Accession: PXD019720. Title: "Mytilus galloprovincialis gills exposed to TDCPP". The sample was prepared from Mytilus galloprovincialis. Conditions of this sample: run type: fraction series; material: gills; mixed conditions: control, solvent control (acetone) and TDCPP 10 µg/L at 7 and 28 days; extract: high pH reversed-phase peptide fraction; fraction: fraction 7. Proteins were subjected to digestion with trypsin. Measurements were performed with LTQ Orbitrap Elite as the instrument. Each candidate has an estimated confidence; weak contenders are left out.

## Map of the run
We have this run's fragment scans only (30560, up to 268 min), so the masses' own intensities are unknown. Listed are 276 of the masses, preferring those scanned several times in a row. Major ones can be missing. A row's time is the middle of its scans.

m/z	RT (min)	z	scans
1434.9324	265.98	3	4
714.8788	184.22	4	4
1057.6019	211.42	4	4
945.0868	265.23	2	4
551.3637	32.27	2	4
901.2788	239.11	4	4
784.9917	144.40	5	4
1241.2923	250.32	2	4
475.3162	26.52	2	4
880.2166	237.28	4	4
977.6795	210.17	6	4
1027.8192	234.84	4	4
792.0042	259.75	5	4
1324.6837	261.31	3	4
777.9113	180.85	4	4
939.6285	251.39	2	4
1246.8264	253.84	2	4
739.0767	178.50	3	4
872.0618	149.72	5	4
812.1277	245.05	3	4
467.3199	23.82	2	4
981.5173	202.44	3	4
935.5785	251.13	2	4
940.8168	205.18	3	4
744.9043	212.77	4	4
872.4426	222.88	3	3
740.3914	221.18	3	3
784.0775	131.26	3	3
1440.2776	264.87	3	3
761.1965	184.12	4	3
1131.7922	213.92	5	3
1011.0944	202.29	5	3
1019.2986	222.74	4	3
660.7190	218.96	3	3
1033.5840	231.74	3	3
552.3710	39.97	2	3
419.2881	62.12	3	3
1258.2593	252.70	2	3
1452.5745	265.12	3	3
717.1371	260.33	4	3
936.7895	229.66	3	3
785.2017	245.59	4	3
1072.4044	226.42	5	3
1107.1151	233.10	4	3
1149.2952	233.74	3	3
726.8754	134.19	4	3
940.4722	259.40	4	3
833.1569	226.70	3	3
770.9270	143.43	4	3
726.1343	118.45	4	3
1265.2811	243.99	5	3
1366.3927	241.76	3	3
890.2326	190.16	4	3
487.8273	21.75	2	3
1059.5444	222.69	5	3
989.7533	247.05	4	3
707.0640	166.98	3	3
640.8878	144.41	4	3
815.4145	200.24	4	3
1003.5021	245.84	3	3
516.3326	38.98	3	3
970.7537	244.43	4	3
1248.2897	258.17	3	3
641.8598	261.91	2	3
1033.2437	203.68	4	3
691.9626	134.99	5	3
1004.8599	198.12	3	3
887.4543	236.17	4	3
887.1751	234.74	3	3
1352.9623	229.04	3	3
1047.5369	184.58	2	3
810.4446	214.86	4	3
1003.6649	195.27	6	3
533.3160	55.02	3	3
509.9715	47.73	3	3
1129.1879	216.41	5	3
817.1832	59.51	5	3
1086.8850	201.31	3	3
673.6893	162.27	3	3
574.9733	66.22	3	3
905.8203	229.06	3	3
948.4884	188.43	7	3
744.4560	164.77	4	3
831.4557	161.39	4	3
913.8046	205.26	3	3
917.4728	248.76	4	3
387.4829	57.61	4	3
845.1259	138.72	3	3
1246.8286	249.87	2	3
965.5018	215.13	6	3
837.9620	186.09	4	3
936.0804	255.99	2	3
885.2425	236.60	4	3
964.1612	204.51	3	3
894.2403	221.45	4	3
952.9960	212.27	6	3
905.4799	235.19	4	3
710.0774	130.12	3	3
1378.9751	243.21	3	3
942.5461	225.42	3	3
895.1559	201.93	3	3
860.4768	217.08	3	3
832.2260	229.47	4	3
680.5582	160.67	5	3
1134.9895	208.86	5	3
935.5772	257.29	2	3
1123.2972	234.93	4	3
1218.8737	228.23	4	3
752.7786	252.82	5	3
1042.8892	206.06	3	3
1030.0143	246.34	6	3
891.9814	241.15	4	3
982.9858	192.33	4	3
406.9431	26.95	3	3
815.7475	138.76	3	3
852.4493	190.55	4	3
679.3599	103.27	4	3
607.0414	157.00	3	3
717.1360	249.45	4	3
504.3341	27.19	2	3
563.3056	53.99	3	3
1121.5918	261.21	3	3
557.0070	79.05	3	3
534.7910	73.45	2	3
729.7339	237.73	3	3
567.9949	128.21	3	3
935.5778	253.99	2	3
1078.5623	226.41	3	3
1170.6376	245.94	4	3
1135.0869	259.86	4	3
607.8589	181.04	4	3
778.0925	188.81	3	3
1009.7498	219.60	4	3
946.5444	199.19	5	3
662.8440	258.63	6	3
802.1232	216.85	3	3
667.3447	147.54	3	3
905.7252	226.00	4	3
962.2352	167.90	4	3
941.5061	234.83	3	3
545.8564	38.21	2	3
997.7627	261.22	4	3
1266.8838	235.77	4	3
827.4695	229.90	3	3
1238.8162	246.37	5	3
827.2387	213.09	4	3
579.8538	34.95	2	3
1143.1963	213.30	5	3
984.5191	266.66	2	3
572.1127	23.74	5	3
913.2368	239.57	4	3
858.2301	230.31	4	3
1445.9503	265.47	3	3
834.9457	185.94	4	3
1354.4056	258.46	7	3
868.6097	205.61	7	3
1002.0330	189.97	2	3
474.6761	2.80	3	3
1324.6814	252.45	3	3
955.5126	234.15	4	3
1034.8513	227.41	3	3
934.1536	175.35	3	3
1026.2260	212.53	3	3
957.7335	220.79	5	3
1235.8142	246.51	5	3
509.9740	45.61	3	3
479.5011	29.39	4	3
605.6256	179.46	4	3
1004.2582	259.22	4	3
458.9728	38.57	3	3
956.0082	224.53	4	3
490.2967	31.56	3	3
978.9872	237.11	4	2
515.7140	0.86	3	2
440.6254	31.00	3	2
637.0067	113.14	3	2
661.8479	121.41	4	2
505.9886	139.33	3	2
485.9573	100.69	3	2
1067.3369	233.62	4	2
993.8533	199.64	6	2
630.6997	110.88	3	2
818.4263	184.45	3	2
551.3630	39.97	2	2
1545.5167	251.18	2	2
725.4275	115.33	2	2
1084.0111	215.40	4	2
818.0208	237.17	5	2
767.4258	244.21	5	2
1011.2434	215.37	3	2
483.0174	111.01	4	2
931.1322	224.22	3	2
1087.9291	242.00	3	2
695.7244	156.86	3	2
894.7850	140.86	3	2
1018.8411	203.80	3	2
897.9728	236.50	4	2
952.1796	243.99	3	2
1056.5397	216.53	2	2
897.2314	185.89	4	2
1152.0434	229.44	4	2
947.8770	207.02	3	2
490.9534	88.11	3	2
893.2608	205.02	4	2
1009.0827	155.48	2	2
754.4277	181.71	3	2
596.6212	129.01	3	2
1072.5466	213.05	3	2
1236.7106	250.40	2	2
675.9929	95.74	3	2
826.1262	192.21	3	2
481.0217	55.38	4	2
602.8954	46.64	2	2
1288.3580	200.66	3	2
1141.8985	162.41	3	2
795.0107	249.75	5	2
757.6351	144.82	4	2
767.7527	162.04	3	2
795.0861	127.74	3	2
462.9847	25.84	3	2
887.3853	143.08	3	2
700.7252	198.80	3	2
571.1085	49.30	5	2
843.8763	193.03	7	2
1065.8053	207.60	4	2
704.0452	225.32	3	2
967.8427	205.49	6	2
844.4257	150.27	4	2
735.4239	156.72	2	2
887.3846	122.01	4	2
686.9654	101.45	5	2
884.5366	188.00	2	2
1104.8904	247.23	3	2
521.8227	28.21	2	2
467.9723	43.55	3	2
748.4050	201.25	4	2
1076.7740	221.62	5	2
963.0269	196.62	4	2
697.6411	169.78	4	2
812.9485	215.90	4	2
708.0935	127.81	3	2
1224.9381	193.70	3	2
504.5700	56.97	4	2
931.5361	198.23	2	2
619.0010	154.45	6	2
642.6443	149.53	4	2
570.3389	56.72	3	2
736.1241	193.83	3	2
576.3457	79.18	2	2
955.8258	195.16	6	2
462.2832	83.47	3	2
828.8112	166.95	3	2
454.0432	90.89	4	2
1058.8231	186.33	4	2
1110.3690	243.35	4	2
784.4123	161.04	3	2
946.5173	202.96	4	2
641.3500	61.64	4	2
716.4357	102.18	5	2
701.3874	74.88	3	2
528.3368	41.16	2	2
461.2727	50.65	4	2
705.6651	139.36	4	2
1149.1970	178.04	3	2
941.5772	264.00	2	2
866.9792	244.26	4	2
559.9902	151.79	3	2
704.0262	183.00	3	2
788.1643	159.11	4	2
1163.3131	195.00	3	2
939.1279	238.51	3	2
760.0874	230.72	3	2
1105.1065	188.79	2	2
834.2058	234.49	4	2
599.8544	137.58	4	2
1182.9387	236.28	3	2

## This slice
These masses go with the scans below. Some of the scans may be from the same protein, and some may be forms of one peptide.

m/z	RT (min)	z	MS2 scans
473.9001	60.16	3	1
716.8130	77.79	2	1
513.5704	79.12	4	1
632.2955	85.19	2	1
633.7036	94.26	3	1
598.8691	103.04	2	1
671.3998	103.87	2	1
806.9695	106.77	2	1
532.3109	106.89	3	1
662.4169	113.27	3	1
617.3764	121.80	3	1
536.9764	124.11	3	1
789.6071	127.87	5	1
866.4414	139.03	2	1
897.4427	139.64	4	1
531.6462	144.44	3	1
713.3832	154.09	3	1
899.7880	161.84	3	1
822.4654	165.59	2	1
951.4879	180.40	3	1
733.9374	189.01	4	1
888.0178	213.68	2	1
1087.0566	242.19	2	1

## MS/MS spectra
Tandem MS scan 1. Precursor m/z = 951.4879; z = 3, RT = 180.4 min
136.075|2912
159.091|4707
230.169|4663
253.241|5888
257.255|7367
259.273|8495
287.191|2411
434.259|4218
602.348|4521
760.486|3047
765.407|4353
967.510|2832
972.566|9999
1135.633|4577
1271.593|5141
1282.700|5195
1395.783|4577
Fragment assignments:
mz,ion
760.486,y(4)
972.566,y(6)
1135.633,y(7)
1282.700,y(8)
1395.783,y(9)
287.191,b(1)
434.259,b(2)
602.348,b(4)
765.407,b(5)
967.510,b(7)
1271.593,b(10)
136.075,immonium Y
159.091,immonium W
230.169,tag ion
Peptide matches:
- [TMT6plex]-GFPAYTTSC[Carbamidomethyl]GWLFYPDDK[TMT6plex]IR, secure, 99%
From: L-fuconate dehydratase (MGAL_10B032926, A0A8B6GRW0)

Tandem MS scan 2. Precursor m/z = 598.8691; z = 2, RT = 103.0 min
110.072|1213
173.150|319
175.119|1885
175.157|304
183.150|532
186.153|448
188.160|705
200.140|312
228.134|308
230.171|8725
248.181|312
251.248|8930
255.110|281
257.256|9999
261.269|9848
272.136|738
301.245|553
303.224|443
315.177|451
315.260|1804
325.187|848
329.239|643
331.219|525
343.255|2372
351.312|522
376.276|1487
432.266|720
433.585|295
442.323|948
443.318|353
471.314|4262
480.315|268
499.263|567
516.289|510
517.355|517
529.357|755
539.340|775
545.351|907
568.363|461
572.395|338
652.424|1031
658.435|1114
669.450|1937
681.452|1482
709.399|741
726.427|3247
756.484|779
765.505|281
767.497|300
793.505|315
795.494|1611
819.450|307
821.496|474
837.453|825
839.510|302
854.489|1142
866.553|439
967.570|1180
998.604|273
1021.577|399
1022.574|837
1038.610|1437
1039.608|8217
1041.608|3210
Fragment assignments:
mz,ion
175.119,y(1)
516.289,y(4)
726.427,y(6)
854.489,y(7)
343.255,b(1)
471.314,b(2)
568.363,b(3)
681.452,b(4)
795.494,b(5)
272.136,y(2)-NH3
499.263,y(4)-NH3
709.399,y(6)-NH3
837.453,y(7)-NH3
315.260,a(1)
443.318,a(2)
767.497,a(5)
325.187,internal-PIN
230.171,tag ion
Peptide matches:
- [TMT6plex]-LQPINLNR, secure, 99%
From: Cilia- and flagella-associated protein 69 ARM repeats domain-containing protein (MGAL_10B042401, A0A8B6CFP4)

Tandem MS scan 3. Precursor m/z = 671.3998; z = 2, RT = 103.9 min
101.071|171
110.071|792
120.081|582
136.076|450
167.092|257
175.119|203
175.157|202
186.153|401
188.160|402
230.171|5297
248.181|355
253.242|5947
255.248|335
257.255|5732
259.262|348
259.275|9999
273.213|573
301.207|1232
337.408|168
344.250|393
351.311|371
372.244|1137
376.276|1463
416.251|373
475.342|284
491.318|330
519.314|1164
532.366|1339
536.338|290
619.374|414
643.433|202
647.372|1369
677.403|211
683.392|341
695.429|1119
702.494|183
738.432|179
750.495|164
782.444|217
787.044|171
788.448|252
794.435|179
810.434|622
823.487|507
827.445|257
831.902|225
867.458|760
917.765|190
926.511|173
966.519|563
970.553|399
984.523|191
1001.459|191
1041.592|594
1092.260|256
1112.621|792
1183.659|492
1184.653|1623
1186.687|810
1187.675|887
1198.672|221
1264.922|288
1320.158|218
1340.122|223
Fragment assignments:
mz,ion
376.276,y(1)
475.342,y(2)
532.366,y(3)
695.429,y(4)
823.487,y(5)
970.553,y(6)
1041.592,y(7)
301.207,b(1)
372.244,b(2)
519.314,b(3)
647.372,b(4)
810.434,b(5)
867.458,b(6)
966.519,b(7)
273.213,a(1)
344.250,a(2)
491.318,a(3)
619.374,a(4)
782.444,a(5)
101.071,immonium Q
120.081,immonium F
136.076,immonium Y
230.171,tag ion
Peptide matches:
- [TMT6plex]-AAFQYGVK[TMT6plex], secure, 99%
From: IK cytokine (MGAL_10B066122, A0A8B6FD00)

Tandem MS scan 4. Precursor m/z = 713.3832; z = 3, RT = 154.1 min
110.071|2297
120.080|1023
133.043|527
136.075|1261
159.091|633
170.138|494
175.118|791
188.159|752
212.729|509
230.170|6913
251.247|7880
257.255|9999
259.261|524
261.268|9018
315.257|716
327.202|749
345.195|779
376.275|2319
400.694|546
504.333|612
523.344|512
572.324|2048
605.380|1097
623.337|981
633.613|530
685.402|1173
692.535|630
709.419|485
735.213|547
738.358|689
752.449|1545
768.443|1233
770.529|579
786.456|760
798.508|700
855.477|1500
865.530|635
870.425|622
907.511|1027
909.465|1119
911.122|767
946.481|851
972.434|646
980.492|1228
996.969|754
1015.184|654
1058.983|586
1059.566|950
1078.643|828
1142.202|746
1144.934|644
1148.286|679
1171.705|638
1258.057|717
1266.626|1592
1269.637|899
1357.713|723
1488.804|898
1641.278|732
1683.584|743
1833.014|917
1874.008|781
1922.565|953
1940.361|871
Fragment assignments:
mz,ion
376.275,y(1)
623.337,y(3)
909.465,y(6)
980.492,y(7)
572.324,b(4)
685.402,b(5)
786.456,b(6)
946.481,b(7)
1059.566,b(8)
768.443,b(6)-H2O
315.257,a(1)
133.043,immonium C(cam)
230.170,tag ion
Peptide matches:
- [TMT6plex]-IGGDITC[Carbamidomethyl]LVAGTQC[Carbamidomethyl]SK[TMT6plex], secure, 99%
From: Electron transfer flavoprotein subunit alpha (MGAL_10B018844, A0A8B6GN87)

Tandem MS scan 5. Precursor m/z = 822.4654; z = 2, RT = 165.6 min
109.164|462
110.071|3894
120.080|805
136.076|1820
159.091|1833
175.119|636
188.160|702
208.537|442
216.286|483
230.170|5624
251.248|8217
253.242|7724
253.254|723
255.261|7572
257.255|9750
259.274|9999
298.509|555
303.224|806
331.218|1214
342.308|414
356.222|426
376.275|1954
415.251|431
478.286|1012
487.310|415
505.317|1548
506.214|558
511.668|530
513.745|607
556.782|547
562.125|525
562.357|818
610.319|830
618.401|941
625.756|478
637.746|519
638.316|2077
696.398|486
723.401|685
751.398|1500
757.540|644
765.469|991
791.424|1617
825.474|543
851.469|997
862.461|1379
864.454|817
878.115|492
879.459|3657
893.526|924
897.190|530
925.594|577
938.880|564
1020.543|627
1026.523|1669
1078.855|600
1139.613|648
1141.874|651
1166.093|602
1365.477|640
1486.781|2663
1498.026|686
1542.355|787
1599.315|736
Fragment assignments:
mz,ion
376.275,y(1)
505.317,y(2)
618.401,y(3)
765.469,y(4)
893.526,y(5)
331.218,b(1)
478.286,b(2)
638.316,b(3)
751.398,b(4)
879.459,b(5)
1026.523,b(6)
1139.613,b(7)
487.310,y(2)-H2O
303.224,a(1)
610.319,a(3)
723.401,a(4)
120.080,immonium F
230.170,tag ion
Peptide matches:
- [TMT6plex]-TFC[Carbamidomethyl]LQFIEK[TMT6plex], secure, 99%
From: Phosphomannomutase (MGAL_10B014054, A0A8B6DHY4)

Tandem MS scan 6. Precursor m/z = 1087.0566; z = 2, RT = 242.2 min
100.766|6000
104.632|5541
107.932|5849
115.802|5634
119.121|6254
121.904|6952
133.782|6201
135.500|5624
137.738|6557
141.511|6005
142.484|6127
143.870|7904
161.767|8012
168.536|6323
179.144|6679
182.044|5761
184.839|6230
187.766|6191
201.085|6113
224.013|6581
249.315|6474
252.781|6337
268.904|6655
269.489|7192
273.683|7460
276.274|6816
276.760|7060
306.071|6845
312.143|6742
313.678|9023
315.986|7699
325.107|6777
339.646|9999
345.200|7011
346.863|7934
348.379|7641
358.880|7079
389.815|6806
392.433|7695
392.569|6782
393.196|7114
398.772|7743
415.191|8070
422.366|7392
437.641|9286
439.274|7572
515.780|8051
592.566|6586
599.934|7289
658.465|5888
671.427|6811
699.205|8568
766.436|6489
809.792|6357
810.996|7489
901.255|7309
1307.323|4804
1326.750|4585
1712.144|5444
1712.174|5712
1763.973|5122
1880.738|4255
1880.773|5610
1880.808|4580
Fragment assignments: no assignments
Peptide matches: no confident match

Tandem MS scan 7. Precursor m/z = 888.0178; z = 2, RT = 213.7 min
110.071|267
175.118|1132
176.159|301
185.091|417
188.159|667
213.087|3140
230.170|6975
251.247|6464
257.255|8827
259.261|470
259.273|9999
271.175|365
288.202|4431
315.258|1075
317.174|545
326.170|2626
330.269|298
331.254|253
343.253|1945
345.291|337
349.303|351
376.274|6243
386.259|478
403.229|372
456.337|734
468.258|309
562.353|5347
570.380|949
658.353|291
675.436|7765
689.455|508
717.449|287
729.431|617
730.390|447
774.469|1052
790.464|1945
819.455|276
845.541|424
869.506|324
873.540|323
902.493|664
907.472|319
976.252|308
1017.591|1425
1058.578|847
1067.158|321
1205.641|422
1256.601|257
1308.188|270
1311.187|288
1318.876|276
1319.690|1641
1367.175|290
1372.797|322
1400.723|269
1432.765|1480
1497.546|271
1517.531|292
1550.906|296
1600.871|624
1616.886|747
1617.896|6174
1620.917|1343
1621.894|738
Fragment assignments:
mz,ion
175.118,y(1)
288.202,y(2)
403.229,y(3)
902.493,y(8)
1058.578,y(10)
1205.641,y(11)
1319.690,y(12)
1432.765,y(13)
343.253,b(1)
456.337,b(2)
570.380,b(3)
717.449,b(4)
774.469,b(5)
873.540,b(6)
1017.591,b(8)
1372.797,b(11)
271.175,y(2)-NH3
315.258,a(1)
689.455,a(4)
845.541,a(6)
230.170,tag ion
Peptide matches:
- [TMT6plex]-LLNFGVSGLIEDIR, secure, 99%
From: PFL domain-containing protein (MGAL_10B084225, A0A8B6H7L8)

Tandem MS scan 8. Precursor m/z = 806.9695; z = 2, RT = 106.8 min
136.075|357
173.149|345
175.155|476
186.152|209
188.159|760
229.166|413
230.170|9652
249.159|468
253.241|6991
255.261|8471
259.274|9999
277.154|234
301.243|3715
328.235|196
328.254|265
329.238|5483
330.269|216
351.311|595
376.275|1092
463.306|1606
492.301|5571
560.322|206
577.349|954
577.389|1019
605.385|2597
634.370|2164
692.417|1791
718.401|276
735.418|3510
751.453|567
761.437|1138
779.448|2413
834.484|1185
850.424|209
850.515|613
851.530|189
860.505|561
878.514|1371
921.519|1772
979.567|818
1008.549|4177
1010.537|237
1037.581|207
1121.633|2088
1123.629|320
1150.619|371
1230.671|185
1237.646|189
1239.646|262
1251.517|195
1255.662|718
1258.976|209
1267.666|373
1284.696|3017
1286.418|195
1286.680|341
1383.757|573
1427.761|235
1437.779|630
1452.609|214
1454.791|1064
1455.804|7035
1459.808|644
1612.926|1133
Fragment assignments:
mz,ion
376.275,y(1)
463.306,y(2)
577.349,y(3)
634.370,y(4)
735.418,y(5)
834.484,y(6)
921.519,y(7)
1008.549,y(8)
1121.633,y(9)
1284.696,y(10)
329.238,b(1)
492.301,b(2)
605.385,b(3)
692.417,b(4)
779.448,b(5)
878.514,b(6)
979.567,b(7)
1150.619,b(9)
560.322,y(3)-NH3
1267.666,y(10)-NH3
761.437,b(5)-H2O
860.505,b(6)-H2O
301.243,a(1)
577.389,a(3)
751.453,a(5)
850.515,a(6)
1612.926,p
249.159,internal-YI-CO
277.154,internal-YI
136.075,immonium Y
230.170,tag ion
Peptide matches:
- [TMT6plex]-VYISSVTGNSK[TMT6plex], secure, 99%
From: SH3 domain-binding glutamic acid-rich protein (MGAL_10B067948, A0A8B6E8T3)

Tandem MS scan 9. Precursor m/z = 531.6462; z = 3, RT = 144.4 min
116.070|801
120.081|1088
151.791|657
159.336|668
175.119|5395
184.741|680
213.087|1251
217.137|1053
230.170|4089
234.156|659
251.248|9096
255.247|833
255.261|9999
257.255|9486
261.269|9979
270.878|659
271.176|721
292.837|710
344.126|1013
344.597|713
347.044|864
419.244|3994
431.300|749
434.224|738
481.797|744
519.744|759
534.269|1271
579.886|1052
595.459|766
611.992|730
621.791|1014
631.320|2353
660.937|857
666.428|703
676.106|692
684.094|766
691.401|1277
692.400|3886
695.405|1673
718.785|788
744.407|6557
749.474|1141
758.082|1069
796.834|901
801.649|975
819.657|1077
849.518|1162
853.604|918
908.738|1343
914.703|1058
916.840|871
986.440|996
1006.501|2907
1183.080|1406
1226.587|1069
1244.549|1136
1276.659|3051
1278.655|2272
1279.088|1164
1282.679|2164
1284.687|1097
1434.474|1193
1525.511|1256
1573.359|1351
Fragment assignments:
mz,ion
175.119,y(1)
419.244,y(3)
534.269,y(4)
631.320,y(5)
744.407,y(6)
1006.501,y(8)
849.518,b(3)
271.176,y(2)-NH3
344.126,internal-PDM
120.081,immonium F
230.170,tag ion
Peptide matches:
- [TMT6plex]-K[TMT6plex]FDIPDMLR, secure, 99%
From: Reverse transcriptase domain-containing protein (MGAL_10B035073, A0A8B6E1U5)

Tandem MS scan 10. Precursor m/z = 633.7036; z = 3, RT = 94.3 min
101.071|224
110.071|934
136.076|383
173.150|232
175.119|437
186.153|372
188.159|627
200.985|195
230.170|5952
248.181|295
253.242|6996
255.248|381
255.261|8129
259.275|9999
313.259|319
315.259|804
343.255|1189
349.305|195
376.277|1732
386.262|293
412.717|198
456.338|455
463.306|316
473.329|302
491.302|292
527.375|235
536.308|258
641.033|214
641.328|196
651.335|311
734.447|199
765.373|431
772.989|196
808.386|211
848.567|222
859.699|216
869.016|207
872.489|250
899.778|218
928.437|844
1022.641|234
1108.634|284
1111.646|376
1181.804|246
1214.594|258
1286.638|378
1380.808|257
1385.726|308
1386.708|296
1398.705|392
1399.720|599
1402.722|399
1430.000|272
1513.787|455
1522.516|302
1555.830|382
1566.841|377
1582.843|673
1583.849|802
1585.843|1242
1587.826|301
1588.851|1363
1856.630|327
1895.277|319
Fragment assignments:
mz,ion
376.277,y(1)
491.302,y(2)
651.335,y(3)
765.373,y(4)
928.437,y(5)
343.255,b(1)
456.338,b(2)
527.375,b(3)
315.259,a(1)
136.076,immonium Y
230.170,tag ion
Peptide matches:
- [TMT6plex]-ILASK[TMT6plex]YNC[Carbamidomethyl]DK[TMT6plex], probable, 90%
From: Ubiquitin-ribosomal protein eL40 fusion protein (MGAL_10B043381, A0A8B6FTK5)

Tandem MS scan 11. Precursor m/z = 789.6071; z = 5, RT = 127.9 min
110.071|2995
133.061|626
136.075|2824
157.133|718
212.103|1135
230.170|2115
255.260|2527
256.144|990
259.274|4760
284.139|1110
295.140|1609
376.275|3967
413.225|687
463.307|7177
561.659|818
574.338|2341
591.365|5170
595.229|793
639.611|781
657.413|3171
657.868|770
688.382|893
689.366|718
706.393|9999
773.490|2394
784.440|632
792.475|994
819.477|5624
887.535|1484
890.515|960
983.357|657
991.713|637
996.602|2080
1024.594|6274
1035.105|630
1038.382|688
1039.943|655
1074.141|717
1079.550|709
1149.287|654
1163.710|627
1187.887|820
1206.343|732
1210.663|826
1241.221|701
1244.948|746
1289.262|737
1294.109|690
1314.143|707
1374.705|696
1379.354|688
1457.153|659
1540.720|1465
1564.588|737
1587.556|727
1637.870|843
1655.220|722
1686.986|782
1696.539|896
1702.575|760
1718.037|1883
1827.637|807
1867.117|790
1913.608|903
Fragment assignments:
mz,ion
376.275,y(1)
463.307,y(2)
591.365,y(3)
706.393,y(4)
819.477,y(5)
890.515,y(6)
773.490,b(3)
887.535,b(4)
1024.594,b(5)
574.338,y(3)-NH3
688.382,y(4)-H2O
689.366,y(4)-NH3
996.602,a(5)
212.103,internal-PN
256.144,internal-PW-CO
284.139,internal-PW
110.071,immonium H
136.075,immonium Y
230.170,tag ion
Peptide matches:
- [TMT6plex]-K[TMT6plex]ADNHPWLGGTIYSMHQMDTPNTALDQSK[TMT6plex], probable, 90%
From: Short-chain collagen C4-like (MGAL_10B064882, A0A8B6DAM8)

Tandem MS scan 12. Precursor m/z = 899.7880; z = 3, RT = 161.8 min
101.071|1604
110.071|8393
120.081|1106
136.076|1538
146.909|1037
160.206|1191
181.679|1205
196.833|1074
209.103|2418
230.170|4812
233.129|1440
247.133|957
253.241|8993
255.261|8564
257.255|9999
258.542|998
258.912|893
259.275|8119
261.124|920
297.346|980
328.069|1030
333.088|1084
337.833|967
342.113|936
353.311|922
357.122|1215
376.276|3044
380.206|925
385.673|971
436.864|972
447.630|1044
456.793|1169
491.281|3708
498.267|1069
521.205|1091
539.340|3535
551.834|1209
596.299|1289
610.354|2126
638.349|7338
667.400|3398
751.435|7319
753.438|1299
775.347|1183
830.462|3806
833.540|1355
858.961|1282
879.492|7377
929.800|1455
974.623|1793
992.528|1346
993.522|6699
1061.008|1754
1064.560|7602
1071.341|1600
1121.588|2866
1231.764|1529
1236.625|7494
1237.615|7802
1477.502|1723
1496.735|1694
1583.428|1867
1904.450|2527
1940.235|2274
Fragment assignments:
mz,ion
376.276,y(1)
539.340,y(2)
667.400,y(3)
830.462,y(4)
993.522,y(5)
1064.560,y(6)
491.281,b(2)
638.349,b(3)
751.435,b(4)
879.492,b(5)
1121.588,b(7)
1236.625,b(8)
1496.735,b(10)
610.354,a(3)
209.103,internal-HA
233.129,internal-PY-CO
261.124,internal-PY
101.071,immonium Q
110.071,immonium H
120.081,immonium F
136.076,immonium Y
230.170,tag ion
Peptide matches:
- [TMT6plex]-FNFLQQNDPYHAYYQYK[TMT6plex], secure, 99%
From: Splicing factor 3A subunit 1 (MGAL_10B032753, A0A8B6DE93)

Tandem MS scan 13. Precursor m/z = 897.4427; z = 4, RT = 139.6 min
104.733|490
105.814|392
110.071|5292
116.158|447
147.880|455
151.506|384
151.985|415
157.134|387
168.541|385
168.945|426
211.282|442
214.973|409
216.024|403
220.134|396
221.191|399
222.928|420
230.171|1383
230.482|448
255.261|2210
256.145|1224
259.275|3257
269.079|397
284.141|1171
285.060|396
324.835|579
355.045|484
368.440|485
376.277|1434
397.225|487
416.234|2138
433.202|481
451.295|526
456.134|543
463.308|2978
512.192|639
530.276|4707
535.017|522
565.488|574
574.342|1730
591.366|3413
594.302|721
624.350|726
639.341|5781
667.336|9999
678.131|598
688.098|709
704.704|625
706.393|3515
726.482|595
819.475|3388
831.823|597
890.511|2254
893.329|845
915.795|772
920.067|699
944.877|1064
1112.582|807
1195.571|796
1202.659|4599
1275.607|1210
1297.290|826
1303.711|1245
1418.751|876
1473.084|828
Relative to scan 11, the neutral mass is about 357.26 Da lighter. Recurring here: that scan's y(1), y(2), y(3), y(4), y(5) and y(6). Shifted by that mass: that scan's b(3) to 416.234 (b(2) here), b(4) to 530.276 (b(3) here), b(5) to 667.336 (b(4) here).
Fragment assignments:
mz,ion
376.277,y(1)
463.308,y(2)
591.366,y(3)
706.393,y(4)
819.475,y(5)
890.511,y(6)
1202.659,y(9)
1303.711,y(10)
416.234,b(2)
530.276,b(3)
667.336,b(4)
574.342,y(3)-NH3
639.341,a(4)
256.145,internal-PW-CO
284.141,internal-PW
397.225,internal-PWL
512.192,internal-HQMD
110.071,immonium H
230.171,tag ion
Peptide matches:
- [TMT6plex]-ADNHPWLGGTIYSMHQMDTPNTALDQSK[TMT6plex], probable, 90%
From: Short-chain collagen C4-like (MGAL_10B064882, A0A8B6DAM8)

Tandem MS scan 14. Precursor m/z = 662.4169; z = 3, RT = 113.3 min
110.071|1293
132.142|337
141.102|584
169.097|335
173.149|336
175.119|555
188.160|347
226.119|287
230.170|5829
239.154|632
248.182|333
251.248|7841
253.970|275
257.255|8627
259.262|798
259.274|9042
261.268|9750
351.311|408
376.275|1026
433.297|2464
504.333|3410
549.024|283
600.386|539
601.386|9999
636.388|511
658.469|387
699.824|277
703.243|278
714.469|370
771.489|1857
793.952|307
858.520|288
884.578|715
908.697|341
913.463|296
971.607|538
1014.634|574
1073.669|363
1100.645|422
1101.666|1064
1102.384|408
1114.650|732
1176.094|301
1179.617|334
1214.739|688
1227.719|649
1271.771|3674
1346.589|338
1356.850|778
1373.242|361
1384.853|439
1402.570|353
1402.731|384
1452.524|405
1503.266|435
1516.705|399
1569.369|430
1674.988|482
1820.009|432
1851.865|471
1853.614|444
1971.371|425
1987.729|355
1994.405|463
Fragment assignments:
mz,ion
376.275,y(1)
433.297,y(2)
504.333,y(3)
601.386,y(4)
714.469,y(5)
771.489,y(6)
884.578,y(7)
971.607,y(8)
1100.645,y(9)
658.469,b(2)
1014.634,b(5)
1101.666,b(6)
1214.739,b(7)
1271.771,b(8)
636.388,b(8)++
1384.853,b(9)
1073.669,a(6)
1356.850,a(9)
226.119,internal-PAG
230.170,tag ion
Peptide matches:
- [TMT6plex]-AK[TMT6plex]LNESLGLPAGK[TMT6plex], secure, 99%
From: Splicing factor 3A subunit 1 (MGAL_10B032753, A0A8B6DE93)

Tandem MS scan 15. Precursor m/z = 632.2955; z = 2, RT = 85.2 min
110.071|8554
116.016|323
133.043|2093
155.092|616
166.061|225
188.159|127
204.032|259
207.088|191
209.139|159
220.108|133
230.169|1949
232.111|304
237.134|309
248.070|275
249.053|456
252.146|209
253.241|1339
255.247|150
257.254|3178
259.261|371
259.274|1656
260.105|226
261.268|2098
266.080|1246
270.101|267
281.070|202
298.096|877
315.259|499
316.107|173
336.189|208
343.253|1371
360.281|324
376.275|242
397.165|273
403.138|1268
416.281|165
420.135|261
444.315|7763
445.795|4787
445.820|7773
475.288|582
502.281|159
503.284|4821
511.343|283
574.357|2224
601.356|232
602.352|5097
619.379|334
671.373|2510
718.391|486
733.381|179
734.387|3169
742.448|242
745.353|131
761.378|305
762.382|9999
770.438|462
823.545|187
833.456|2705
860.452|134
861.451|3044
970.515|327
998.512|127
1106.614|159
Fragment assignments:
mz,ion
266.080,y(2)
403.138,y(3)
343.253,b(1)
503.284,b(2)
602.352,b(3)
762.382,b(4)
861.451,b(5)
998.512,b(6)
248.070,y(2)-H2O
315.259,a(1)
475.288,a(2)
574.357,a(3)
734.387,a(4)
833.456,a(5)
970.515,a(6)
209.139,internal-VH-CO
232.111,internal-C[Carbamidomethyl]V-CO
237.134,internal-VH
260.105,internal-C[Carbamidomethyl]V
270.101,internal-HC[Carbamidomethyl]-CO
298.096,internal-HC[Carbamidomethyl]
397.165,internal-C[Carbamidomethyl]VH
420.135,internal-C[Carbamidomethyl]VC[Carbamidomethyl]
110.071,immonium H
133.043,immonium C(cam)
230.169,tag ion
Peptide matches:
- [TMT6plex]-LC[Carbamidomethyl]VC[Carbamidomethyl]VHC[Carbamidomethyl]S, secure, 98%
From: Myticin A protein (MGAL_10B094620, A0A8B6EGG6)

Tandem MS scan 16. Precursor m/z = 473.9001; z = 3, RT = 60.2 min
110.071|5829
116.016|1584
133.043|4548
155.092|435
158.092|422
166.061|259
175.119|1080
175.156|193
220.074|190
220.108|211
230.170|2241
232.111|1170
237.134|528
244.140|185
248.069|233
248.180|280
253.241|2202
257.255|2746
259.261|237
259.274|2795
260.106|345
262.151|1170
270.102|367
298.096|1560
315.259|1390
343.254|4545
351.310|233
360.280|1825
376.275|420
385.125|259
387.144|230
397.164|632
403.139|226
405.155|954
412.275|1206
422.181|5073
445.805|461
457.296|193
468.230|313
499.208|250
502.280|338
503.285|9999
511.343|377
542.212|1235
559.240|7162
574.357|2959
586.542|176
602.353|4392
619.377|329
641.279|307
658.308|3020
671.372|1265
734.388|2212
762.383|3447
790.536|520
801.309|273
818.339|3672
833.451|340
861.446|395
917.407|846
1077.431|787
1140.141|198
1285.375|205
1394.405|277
Relative to scan 15, this peptide measures about 156.10 Da heavier. Recurring here: scan 15's b(1), b(2), b(3), b(4) and b(5). Shifted by that mass: scan 15's y(2) to 422.181 (y(3) here), y(3) to 559.240 (y(4) here).
Fragment assignments:
mz,ion
175.119,y(1)
262.151,y(2)
422.181,y(3)
559.240,y(4)
658.308,y(5)
818.339,y(6)
917.407,y(7)
1077.431,y(8)
343.254,b(1)
503.285,b(2)
602.353,b(3)
762.383,b(4)
861.446,b(5)
158.092,y(1)-NH3
244.140,y(2)-H2O
405.155,y(3)-NH3
542.212,y(4)-NH3
641.279,y(5)-NH3
801.309,y(6)-NH3
315.259,a(1)
574.357,a(3)
734.388,a(4)
833.451,a(5)
220.074,internal-C[Carbamidomethyl]S-CO
232.111,internal-C[Carbamidomethyl]V-CO
237.134,internal-VH
248.069,internal-C[Carbamidomethyl]S
260.106,internal-C[Carbamidomethyl]V
270.102,internal-HC[Carbamidomethyl]-CO
298.096,internal-HC[Carbamidomethyl]
385.125,internal-HC[Carbamidomethyl]S
397.164,internal-C[Carbamidomethyl]VH
110.071,immonium H
133.043,immonium C(cam)
230.170,tag ion
Peptide matches:
- [TMT6plex]-LC[Carbamidomethyl]VC[Carbamidomethyl]VHC[Carbamidomethyl]SR, secure, 99%
From: Myticin A protein (MGAL_10B094620, A0A8B6EGG6)

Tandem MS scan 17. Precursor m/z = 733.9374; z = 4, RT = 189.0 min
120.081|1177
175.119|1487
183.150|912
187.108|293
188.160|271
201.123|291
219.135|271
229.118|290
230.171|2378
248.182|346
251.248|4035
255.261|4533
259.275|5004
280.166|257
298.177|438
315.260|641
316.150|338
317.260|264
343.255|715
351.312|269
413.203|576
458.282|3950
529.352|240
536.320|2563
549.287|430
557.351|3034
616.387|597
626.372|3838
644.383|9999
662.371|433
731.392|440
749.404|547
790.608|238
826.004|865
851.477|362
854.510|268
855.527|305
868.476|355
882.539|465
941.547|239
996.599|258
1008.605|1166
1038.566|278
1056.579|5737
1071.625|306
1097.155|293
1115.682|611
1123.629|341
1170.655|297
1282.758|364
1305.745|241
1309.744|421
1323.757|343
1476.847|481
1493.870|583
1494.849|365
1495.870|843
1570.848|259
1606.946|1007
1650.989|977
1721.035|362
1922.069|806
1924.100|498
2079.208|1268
Fragment assignments:
mz,ion
175.119,y(1)
536.320,y(4)
1008.605,y(6)
1123.629,y(7)
1650.989,y(10)
826.004,y(10)++
882.539,y(11)++
996.599,y(13)++
2079.208,y(14)
343.255,b(1)
458.282,b(2)
557.351,b(3)
644.383,b(4)
854.510,b(6)
941.547,b(7)
1056.579,b(8)
1282.758,b(10)
626.372,b(4)-H2O
1038.566,b(8)-H2O
315.260,a(1)
529.352,a(3)
616.387,a(4)
187.108,internal-VS
201.123,internal-IS
229.118,internal-DI
280.166,internal-SPI-H2O
298.177,internal-SPI
316.150,internal-ISD
413.203,internal-PISD
120.081,immonium F
230.171,tag ion
Peptide matches:
- [TMT6plex]-LDVSPISDIIGIK[TMT6plex]DK[TMT6plex]DTFIR, secure, 99%
From: Electron transfer flavoprotein subunit alpha (MGAL_10B018844, A0A8B6GN87)

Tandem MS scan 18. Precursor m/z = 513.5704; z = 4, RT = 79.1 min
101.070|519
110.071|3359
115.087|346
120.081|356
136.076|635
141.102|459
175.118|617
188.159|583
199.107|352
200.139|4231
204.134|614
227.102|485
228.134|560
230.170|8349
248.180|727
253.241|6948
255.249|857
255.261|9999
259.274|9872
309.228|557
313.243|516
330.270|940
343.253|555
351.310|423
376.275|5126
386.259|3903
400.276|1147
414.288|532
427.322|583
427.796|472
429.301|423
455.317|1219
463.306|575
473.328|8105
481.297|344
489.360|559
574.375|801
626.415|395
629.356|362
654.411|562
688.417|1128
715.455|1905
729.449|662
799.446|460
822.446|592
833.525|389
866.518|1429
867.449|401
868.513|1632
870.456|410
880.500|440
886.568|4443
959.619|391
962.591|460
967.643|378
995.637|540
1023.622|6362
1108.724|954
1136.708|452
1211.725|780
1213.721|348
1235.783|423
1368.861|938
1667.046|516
Fragment assignments:
mz,ion
376.275,y(1)
473.328,y(2)
574.375,y(3)
688.417,y(4)
414.288,b(2)
886.568,b(4)
1023.622,b(5)
1136.708,b(6)
1235.783,b(7)
455.317,y(2)-H2O
799.446,y(5)-NH3
995.637,a(5)
1108.724,a(6)
101.070,immonium Q
110.071,immonium H
230.170,tag ion
Peptide matches:
- [TMT6plex]-ALK[TMT6plex]DHIVQNTPK[TMT6plex], secure, 98%
From: non-specific serine/threonine protein kinase (MGAL_10B023777, A0A8B6HGB4)

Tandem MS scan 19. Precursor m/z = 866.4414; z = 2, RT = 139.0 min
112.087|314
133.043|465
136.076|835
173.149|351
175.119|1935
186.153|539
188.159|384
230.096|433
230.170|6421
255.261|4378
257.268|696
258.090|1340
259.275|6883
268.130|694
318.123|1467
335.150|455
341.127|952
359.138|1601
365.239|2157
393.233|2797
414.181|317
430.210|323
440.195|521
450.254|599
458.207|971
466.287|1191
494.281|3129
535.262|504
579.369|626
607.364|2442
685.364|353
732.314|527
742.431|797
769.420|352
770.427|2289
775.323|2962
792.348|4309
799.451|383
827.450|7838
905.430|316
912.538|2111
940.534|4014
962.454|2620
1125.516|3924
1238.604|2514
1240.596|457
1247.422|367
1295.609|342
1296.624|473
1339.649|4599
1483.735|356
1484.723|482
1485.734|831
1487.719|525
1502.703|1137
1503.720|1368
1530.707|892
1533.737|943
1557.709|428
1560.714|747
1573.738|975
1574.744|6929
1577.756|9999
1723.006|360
Fragment assignments:
mz,ion
175.119,y(1)
335.150,y(2)
535.262,y(4)
792.348,y(6)
905.430,y(7)
962.454,y(8)
1125.516,y(9)
1238.604,y(10)
1339.649,y(11)
393.233,b(1)
494.281,b(2)
607.364,b(3)
770.427,b(4)
827.450,b(5)
940.534,b(6)
318.123,y(2)-NH3
775.323,y(6)-NH3
365.239,a(1)
466.287,a(2)
579.369,a(3)
742.431,a(4)
799.451,a(5)
912.538,a(6)
230.096,internal-PC[Carbamidomethyl]-CO
258.090,internal-PC[Carbamidomethyl]
341.127,internal-PC[Carbamidomethyl]T-H2O
359.138,internal-PC[Carbamidomethyl]T
458.207,internal-PC[Carbamidomethyl]TV
112.087,immonium R-NH3
133.043,immonium C(cam)
136.076,immonium Y
230.170,tag ion
Peptide matches:
- [TMT6plex]-YTLYGIPC[Carbamidomethyl]TVC[Carbamidomethyl]R, secure, 99%
From: Short-chain collagen C4-like (MGAL_10B064882, A0A8B6DAM8)

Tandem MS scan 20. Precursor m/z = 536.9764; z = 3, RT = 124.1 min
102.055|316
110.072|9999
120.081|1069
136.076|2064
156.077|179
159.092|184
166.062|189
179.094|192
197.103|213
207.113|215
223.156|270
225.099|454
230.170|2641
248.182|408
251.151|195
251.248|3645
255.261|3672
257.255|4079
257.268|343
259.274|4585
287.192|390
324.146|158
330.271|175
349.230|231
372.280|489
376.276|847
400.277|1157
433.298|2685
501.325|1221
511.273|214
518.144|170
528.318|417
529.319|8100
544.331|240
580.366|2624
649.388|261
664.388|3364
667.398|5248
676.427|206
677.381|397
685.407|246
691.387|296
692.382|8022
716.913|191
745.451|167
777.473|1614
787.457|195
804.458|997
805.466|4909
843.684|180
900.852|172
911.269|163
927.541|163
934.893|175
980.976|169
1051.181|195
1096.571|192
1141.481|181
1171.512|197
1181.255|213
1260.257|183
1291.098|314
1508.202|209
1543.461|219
Fragment assignments:
mz,ion
376.276,y(1)
433.298,y(2)
580.366,y(3)
667.398,y(4)
804.458,y(5)
287.192,b(1)
400.277,b(2)
529.319,b(3)
692.382,b(4)
805.466,b(5)
649.388,y(4)-H2O
787.457,b(5)-H2O
372.280,a(2)
501.325,a(3)
664.388,a(4)
777.473,a(5)
197.103,internal-HS-CO
223.156,internal-LH-CO
225.099,internal-HS
251.151,internal-LH
102.055,immonium E
110.072,immonium H
120.081,immonium F
136.076,immonium Y
230.170,tag ion
Peptide matches:
- [TMT6plex]-GLEYLHSFGK[TMT6plex], secure, 99%
From: non-specific serine/threonine protein kinase (MGAL_10B023777, A0A8B6HGB4)

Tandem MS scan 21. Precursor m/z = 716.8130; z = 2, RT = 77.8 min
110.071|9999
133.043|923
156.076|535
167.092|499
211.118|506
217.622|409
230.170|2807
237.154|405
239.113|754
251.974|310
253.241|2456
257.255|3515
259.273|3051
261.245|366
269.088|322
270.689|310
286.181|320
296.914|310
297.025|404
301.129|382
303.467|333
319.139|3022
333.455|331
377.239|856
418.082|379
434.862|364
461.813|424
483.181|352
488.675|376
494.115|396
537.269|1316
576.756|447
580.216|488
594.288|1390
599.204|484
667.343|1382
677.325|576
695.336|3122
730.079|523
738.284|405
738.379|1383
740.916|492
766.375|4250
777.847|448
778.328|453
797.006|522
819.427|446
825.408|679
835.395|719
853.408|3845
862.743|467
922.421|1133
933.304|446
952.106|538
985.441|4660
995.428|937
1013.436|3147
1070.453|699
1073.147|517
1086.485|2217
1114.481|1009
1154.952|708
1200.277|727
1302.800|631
Fragment assignments:
mz,ion
319.139,y(2)
580.216,y(4)
738.284,y(6)
377.239,b(1)
537.269,b(2)
594.288,b(3)
695.336,b(4)
766.375,b(5)
853.408,b(6)
1013.436,b(7)
1114.481,b(8)
301.129,y(2)-H2O
677.325,b(4)-H2O
835.395,b(6)-H2O
995.428,b(7)-H2O
667.343,a(4)
738.379,a(5)
825.408,a(6)
985.441,a(7)
1086.485,a(8)
211.118,internal-TH-CO
239.113,internal-TH
110.071,immonium H
133.043,immonium C(cam)
230.170,tag ion
Peptide matches:
- [TMT6plex]-FC[Carbamidomethyl]GTASC[Carbamidomethyl]THY, secure, 99%
From: Myticin A protein (MGAL_10B094620, A0A8B6EGG6)

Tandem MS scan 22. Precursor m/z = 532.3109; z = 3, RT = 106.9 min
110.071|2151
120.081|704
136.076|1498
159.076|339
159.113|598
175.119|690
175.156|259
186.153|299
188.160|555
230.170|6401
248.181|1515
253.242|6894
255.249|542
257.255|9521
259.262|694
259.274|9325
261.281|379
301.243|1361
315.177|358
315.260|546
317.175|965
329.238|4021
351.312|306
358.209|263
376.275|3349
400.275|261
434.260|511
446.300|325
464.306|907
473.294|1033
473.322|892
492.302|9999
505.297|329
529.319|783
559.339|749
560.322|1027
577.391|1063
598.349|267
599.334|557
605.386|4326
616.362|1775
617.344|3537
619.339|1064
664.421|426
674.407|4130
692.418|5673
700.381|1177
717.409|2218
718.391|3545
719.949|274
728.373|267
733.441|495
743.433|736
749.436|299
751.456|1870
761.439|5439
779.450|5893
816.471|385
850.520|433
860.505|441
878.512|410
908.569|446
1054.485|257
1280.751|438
Against scan 8, the neutral mass is about 18.01 Da lighter. The peaks in common include that scan's b(1), b(2), b(3), b(4), b(5), b(6) and y(1). Shifted by that mass: that scan's y(3) to 559.339, y(4) to 616.362, y(5) to 717.409, y(6) to 816.471.
Fragment assignments:
mz,ion
376.275,y(1)
559.339,y(3)
616.362,y(4)
717.409,y(5)
816.471,y(6)
329.238,b(1)
492.302,b(2)
605.386,b(3)
692.418,b(4)
779.450,b(5)
878.512,b(6)
598.349,y(4)-H2O
599.334,y(4)-NH3
700.381,y(5)-NH3
674.407,b(4)-H2O
761.439,b(5)-H2O
860.505,b(6)-H2O
301.243,a(1)
464.306,a(2)
577.391,a(3)
664.421,a(4)
751.456,a(5)
850.520,a(6)
159.076,internal-TG
136.076,immonium Y
230.170,tag ion
Peptide matches:
- [TMT6plex]-VYISSVTGNS[Dehydrated]K[TMT6plex], probable, 85%
From: SH3 domain-binding glutamic acid-rich protein (MGAL_10B067948, A0A8B6E8T3)

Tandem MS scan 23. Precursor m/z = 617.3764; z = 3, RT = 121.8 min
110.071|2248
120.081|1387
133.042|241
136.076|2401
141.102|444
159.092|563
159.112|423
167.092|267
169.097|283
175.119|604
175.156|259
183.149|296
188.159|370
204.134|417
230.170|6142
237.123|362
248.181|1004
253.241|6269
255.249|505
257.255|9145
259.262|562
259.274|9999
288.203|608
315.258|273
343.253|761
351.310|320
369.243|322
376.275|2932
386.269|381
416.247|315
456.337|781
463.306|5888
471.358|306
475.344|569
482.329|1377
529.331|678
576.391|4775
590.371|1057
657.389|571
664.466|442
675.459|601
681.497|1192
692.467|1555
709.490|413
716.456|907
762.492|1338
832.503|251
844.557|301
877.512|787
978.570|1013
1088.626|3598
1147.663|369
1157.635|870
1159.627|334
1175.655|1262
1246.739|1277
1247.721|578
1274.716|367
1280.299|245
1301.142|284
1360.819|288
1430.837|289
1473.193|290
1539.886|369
Fragment assignments:
mz,ion
376.275,y(1)
463.306,y(2)
576.391,y(3)
675.459,y(4)
762.492,y(5)
877.512,y(6)
978.570,y(7)
386.269,b(1)
709.490,b(4)
1088.626,b(7)
1175.655,b(8)
1274.716,b(9)
482.329,b(2)-NH3
692.467,b(4)-NH3
1157.635,b(8)-H2O
471.358,a(2)
681.497,a(4)
1147.663,a(8)
1246.739,a(9)
136.076,immonium Y
230.170,tag ion
Peptide matches:
- [TMT6plex]-RLPIYTDSVISK[TMT6plex], secure, 99%
From: Myosin heavy chain 6/7 (MGAL_10B042719, A0A8B6H7X6)

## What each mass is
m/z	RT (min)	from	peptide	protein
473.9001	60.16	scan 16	[TMT6plex]-LC[Carbamidomethyl]VC[Carbamidomethyl]VHC[Carbamidomethyl]SR	Myticin A protein (A0A8B6EGG6)
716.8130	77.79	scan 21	[TMT6plex]-FC[Carbamidomethyl]GTASC[Carbamidomethyl]THY	Myticin A protein (A0A8B6EGG6)
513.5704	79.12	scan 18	[TMT6plex]-ALK[TMT6plex]DHIVQNTPK[TMT6plex]	non-specific serine/threonine protein kinase (A0A8B6HGB4)
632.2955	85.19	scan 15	[TMT6plex]-LC[Carbamidomethyl]VC[Carbamidomethyl]VHC[Carbamidomethyl]S	Myticin A protein (A0A8B6EGG6)
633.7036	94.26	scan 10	[TMT6plex]-ILASK[TMT6plex]YNC[Carbamidomethyl]DK[TMT6plex]	Ubiquitin-ribosomal protein eL40 fusion protein (A0A8B6FTK5)
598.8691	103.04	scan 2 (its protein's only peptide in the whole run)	[TMT6plex]-LQPINLNR	Cilia- and flagella-associated protein 69 ARM repeats domain-containing protein (A0A8B6CFP4) (rests on one peptide)
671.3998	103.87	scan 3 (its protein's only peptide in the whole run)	[TMT6plex]-AAFQYGVK[TMT6plex]	IK cytokine (A0A8B6FD00) (rests on one peptide)
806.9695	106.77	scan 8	[TMT6plex]-VYISSVTGNSK[TMT6plex]	SH3 domain-binding glutamic acid-rich protein (A0A8B6E8T3)
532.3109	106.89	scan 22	[TMT6plex]-VYISSVTGNS[Dehydrated]K[TMT6plex]	SH3 domain-binding glutamic acid-rich protein (A0A8B6E8T3)
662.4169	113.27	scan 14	[TMT6plex]-AK[TMT6plex]LNESLGLPAGK[TMT6plex]	Splicing factor 3A subunit 1 (A0A8B6DE93)
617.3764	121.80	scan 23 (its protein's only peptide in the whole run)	[TMT6plex]-RLPIYTDSVISK[TMT6plex]	Myosin heavy chain 6/7 (A0A8B6H7X6) (rests on one peptide)
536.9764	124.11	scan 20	[TMT6plex]-GLEYLHSFGK[TMT6plex]	non-specific serine/threonine protein kinase (A0A8B6HGB4)
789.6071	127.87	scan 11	[TMT6plex]-K[TMT6plex]ADNHPWLGGTIYSMHQMDTPNTALDQSK[TMT6plex]	Short-chain collagen C4-like (A0A8B6DAM8)
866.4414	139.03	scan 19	[TMT6plex]-YTLYGIPC[Carbamidomethyl]TVC[Carbamidomethyl]R	Short-chain collagen C4-like (A0A8B6DAM8)
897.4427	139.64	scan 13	[TMT6plex]-ADNHPWLGGTIYSMHQMDTPNTALDQSK[TMT6plex]	Short-chain collagen C4-like (A0A8B6DAM8)
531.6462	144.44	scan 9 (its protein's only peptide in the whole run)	[TMT6plex]-K[TMT6plex]FDIPDMLR	Reverse transcriptase domain-containing protein (A0A8B6E1U5) (rests on one peptide)
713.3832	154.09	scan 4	[TMT6plex]-IGGDITC[Carbamidomethyl]LVAGTQC[Carbamidomethyl]SK[TMT6plex]	Electron transfer flavoprotein subunit alpha (A0A8B6GN87)
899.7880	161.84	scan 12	[TMT6plex]-FNFLQQNDPYHAYYQYK[TMT6plex]	Splicing factor 3A subunit 1 (A0A8B6DE93)
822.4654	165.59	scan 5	[TMT6plex]-TFC[Carbamidomethyl]LQFIEK[TMT6plex]	Phosphomannomutase (A0A8B6DHY4)
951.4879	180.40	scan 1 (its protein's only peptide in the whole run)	[TMT6plex]-GFPAYTTSC[Carbamidomethyl]GWLFYPDDK[TMT6plex]IR	L-fuconate dehydratase (A0A8B6GRW0) (rests on one peptide)
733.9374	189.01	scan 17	[TMT6plex]-LDVSPISDIIGIK[TMT6plex]DK[TMT6plex]DTFIR	Electron transfer flavoprotein subunit alpha (A0A8B6GN87)
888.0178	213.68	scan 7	[TMT6plex]-LLNFGVSGLIEDIR	PFL domain-containing protein (A0A8B6H7L8)
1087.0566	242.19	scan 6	no label	-

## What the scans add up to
- Scans 4 and 17: 2 peptides of Electron transfer flavoprotein subunit alpha (MGAL_10B018844, A0A8B6GN87). These scans cover residues 49-64 and 129-148 of its 336 residues.
- Scans 11, 13 and 19: 3 peptides of Short-chain collagen C4-like (MGAL_10B064882, A0A8B6DAM8). These scans cover residues 103-143 of its 235 residues.
- Scans 12 and 14: 2 peptides of Splicing factor 3A subunit 1 (MGAL_10B032753, A0A8B6DE93). These scans cover residues 56-72 and 695-707 of its 746 residues.
- Scans 15, 16 and 21: 3 peptides of Myticin A protein (MGAL_10B094620, A0A8B6EGG6). These scans cover residues 33-42 and 52-60 of its 96 residues.
- Scans 18 and 20: 2 peptides of non-specific serine/threonine protein kinase (MGAL_10B023777, A0A8B6HGB4). These scans cover residues 126-135 and 722-733 of its 914 residues.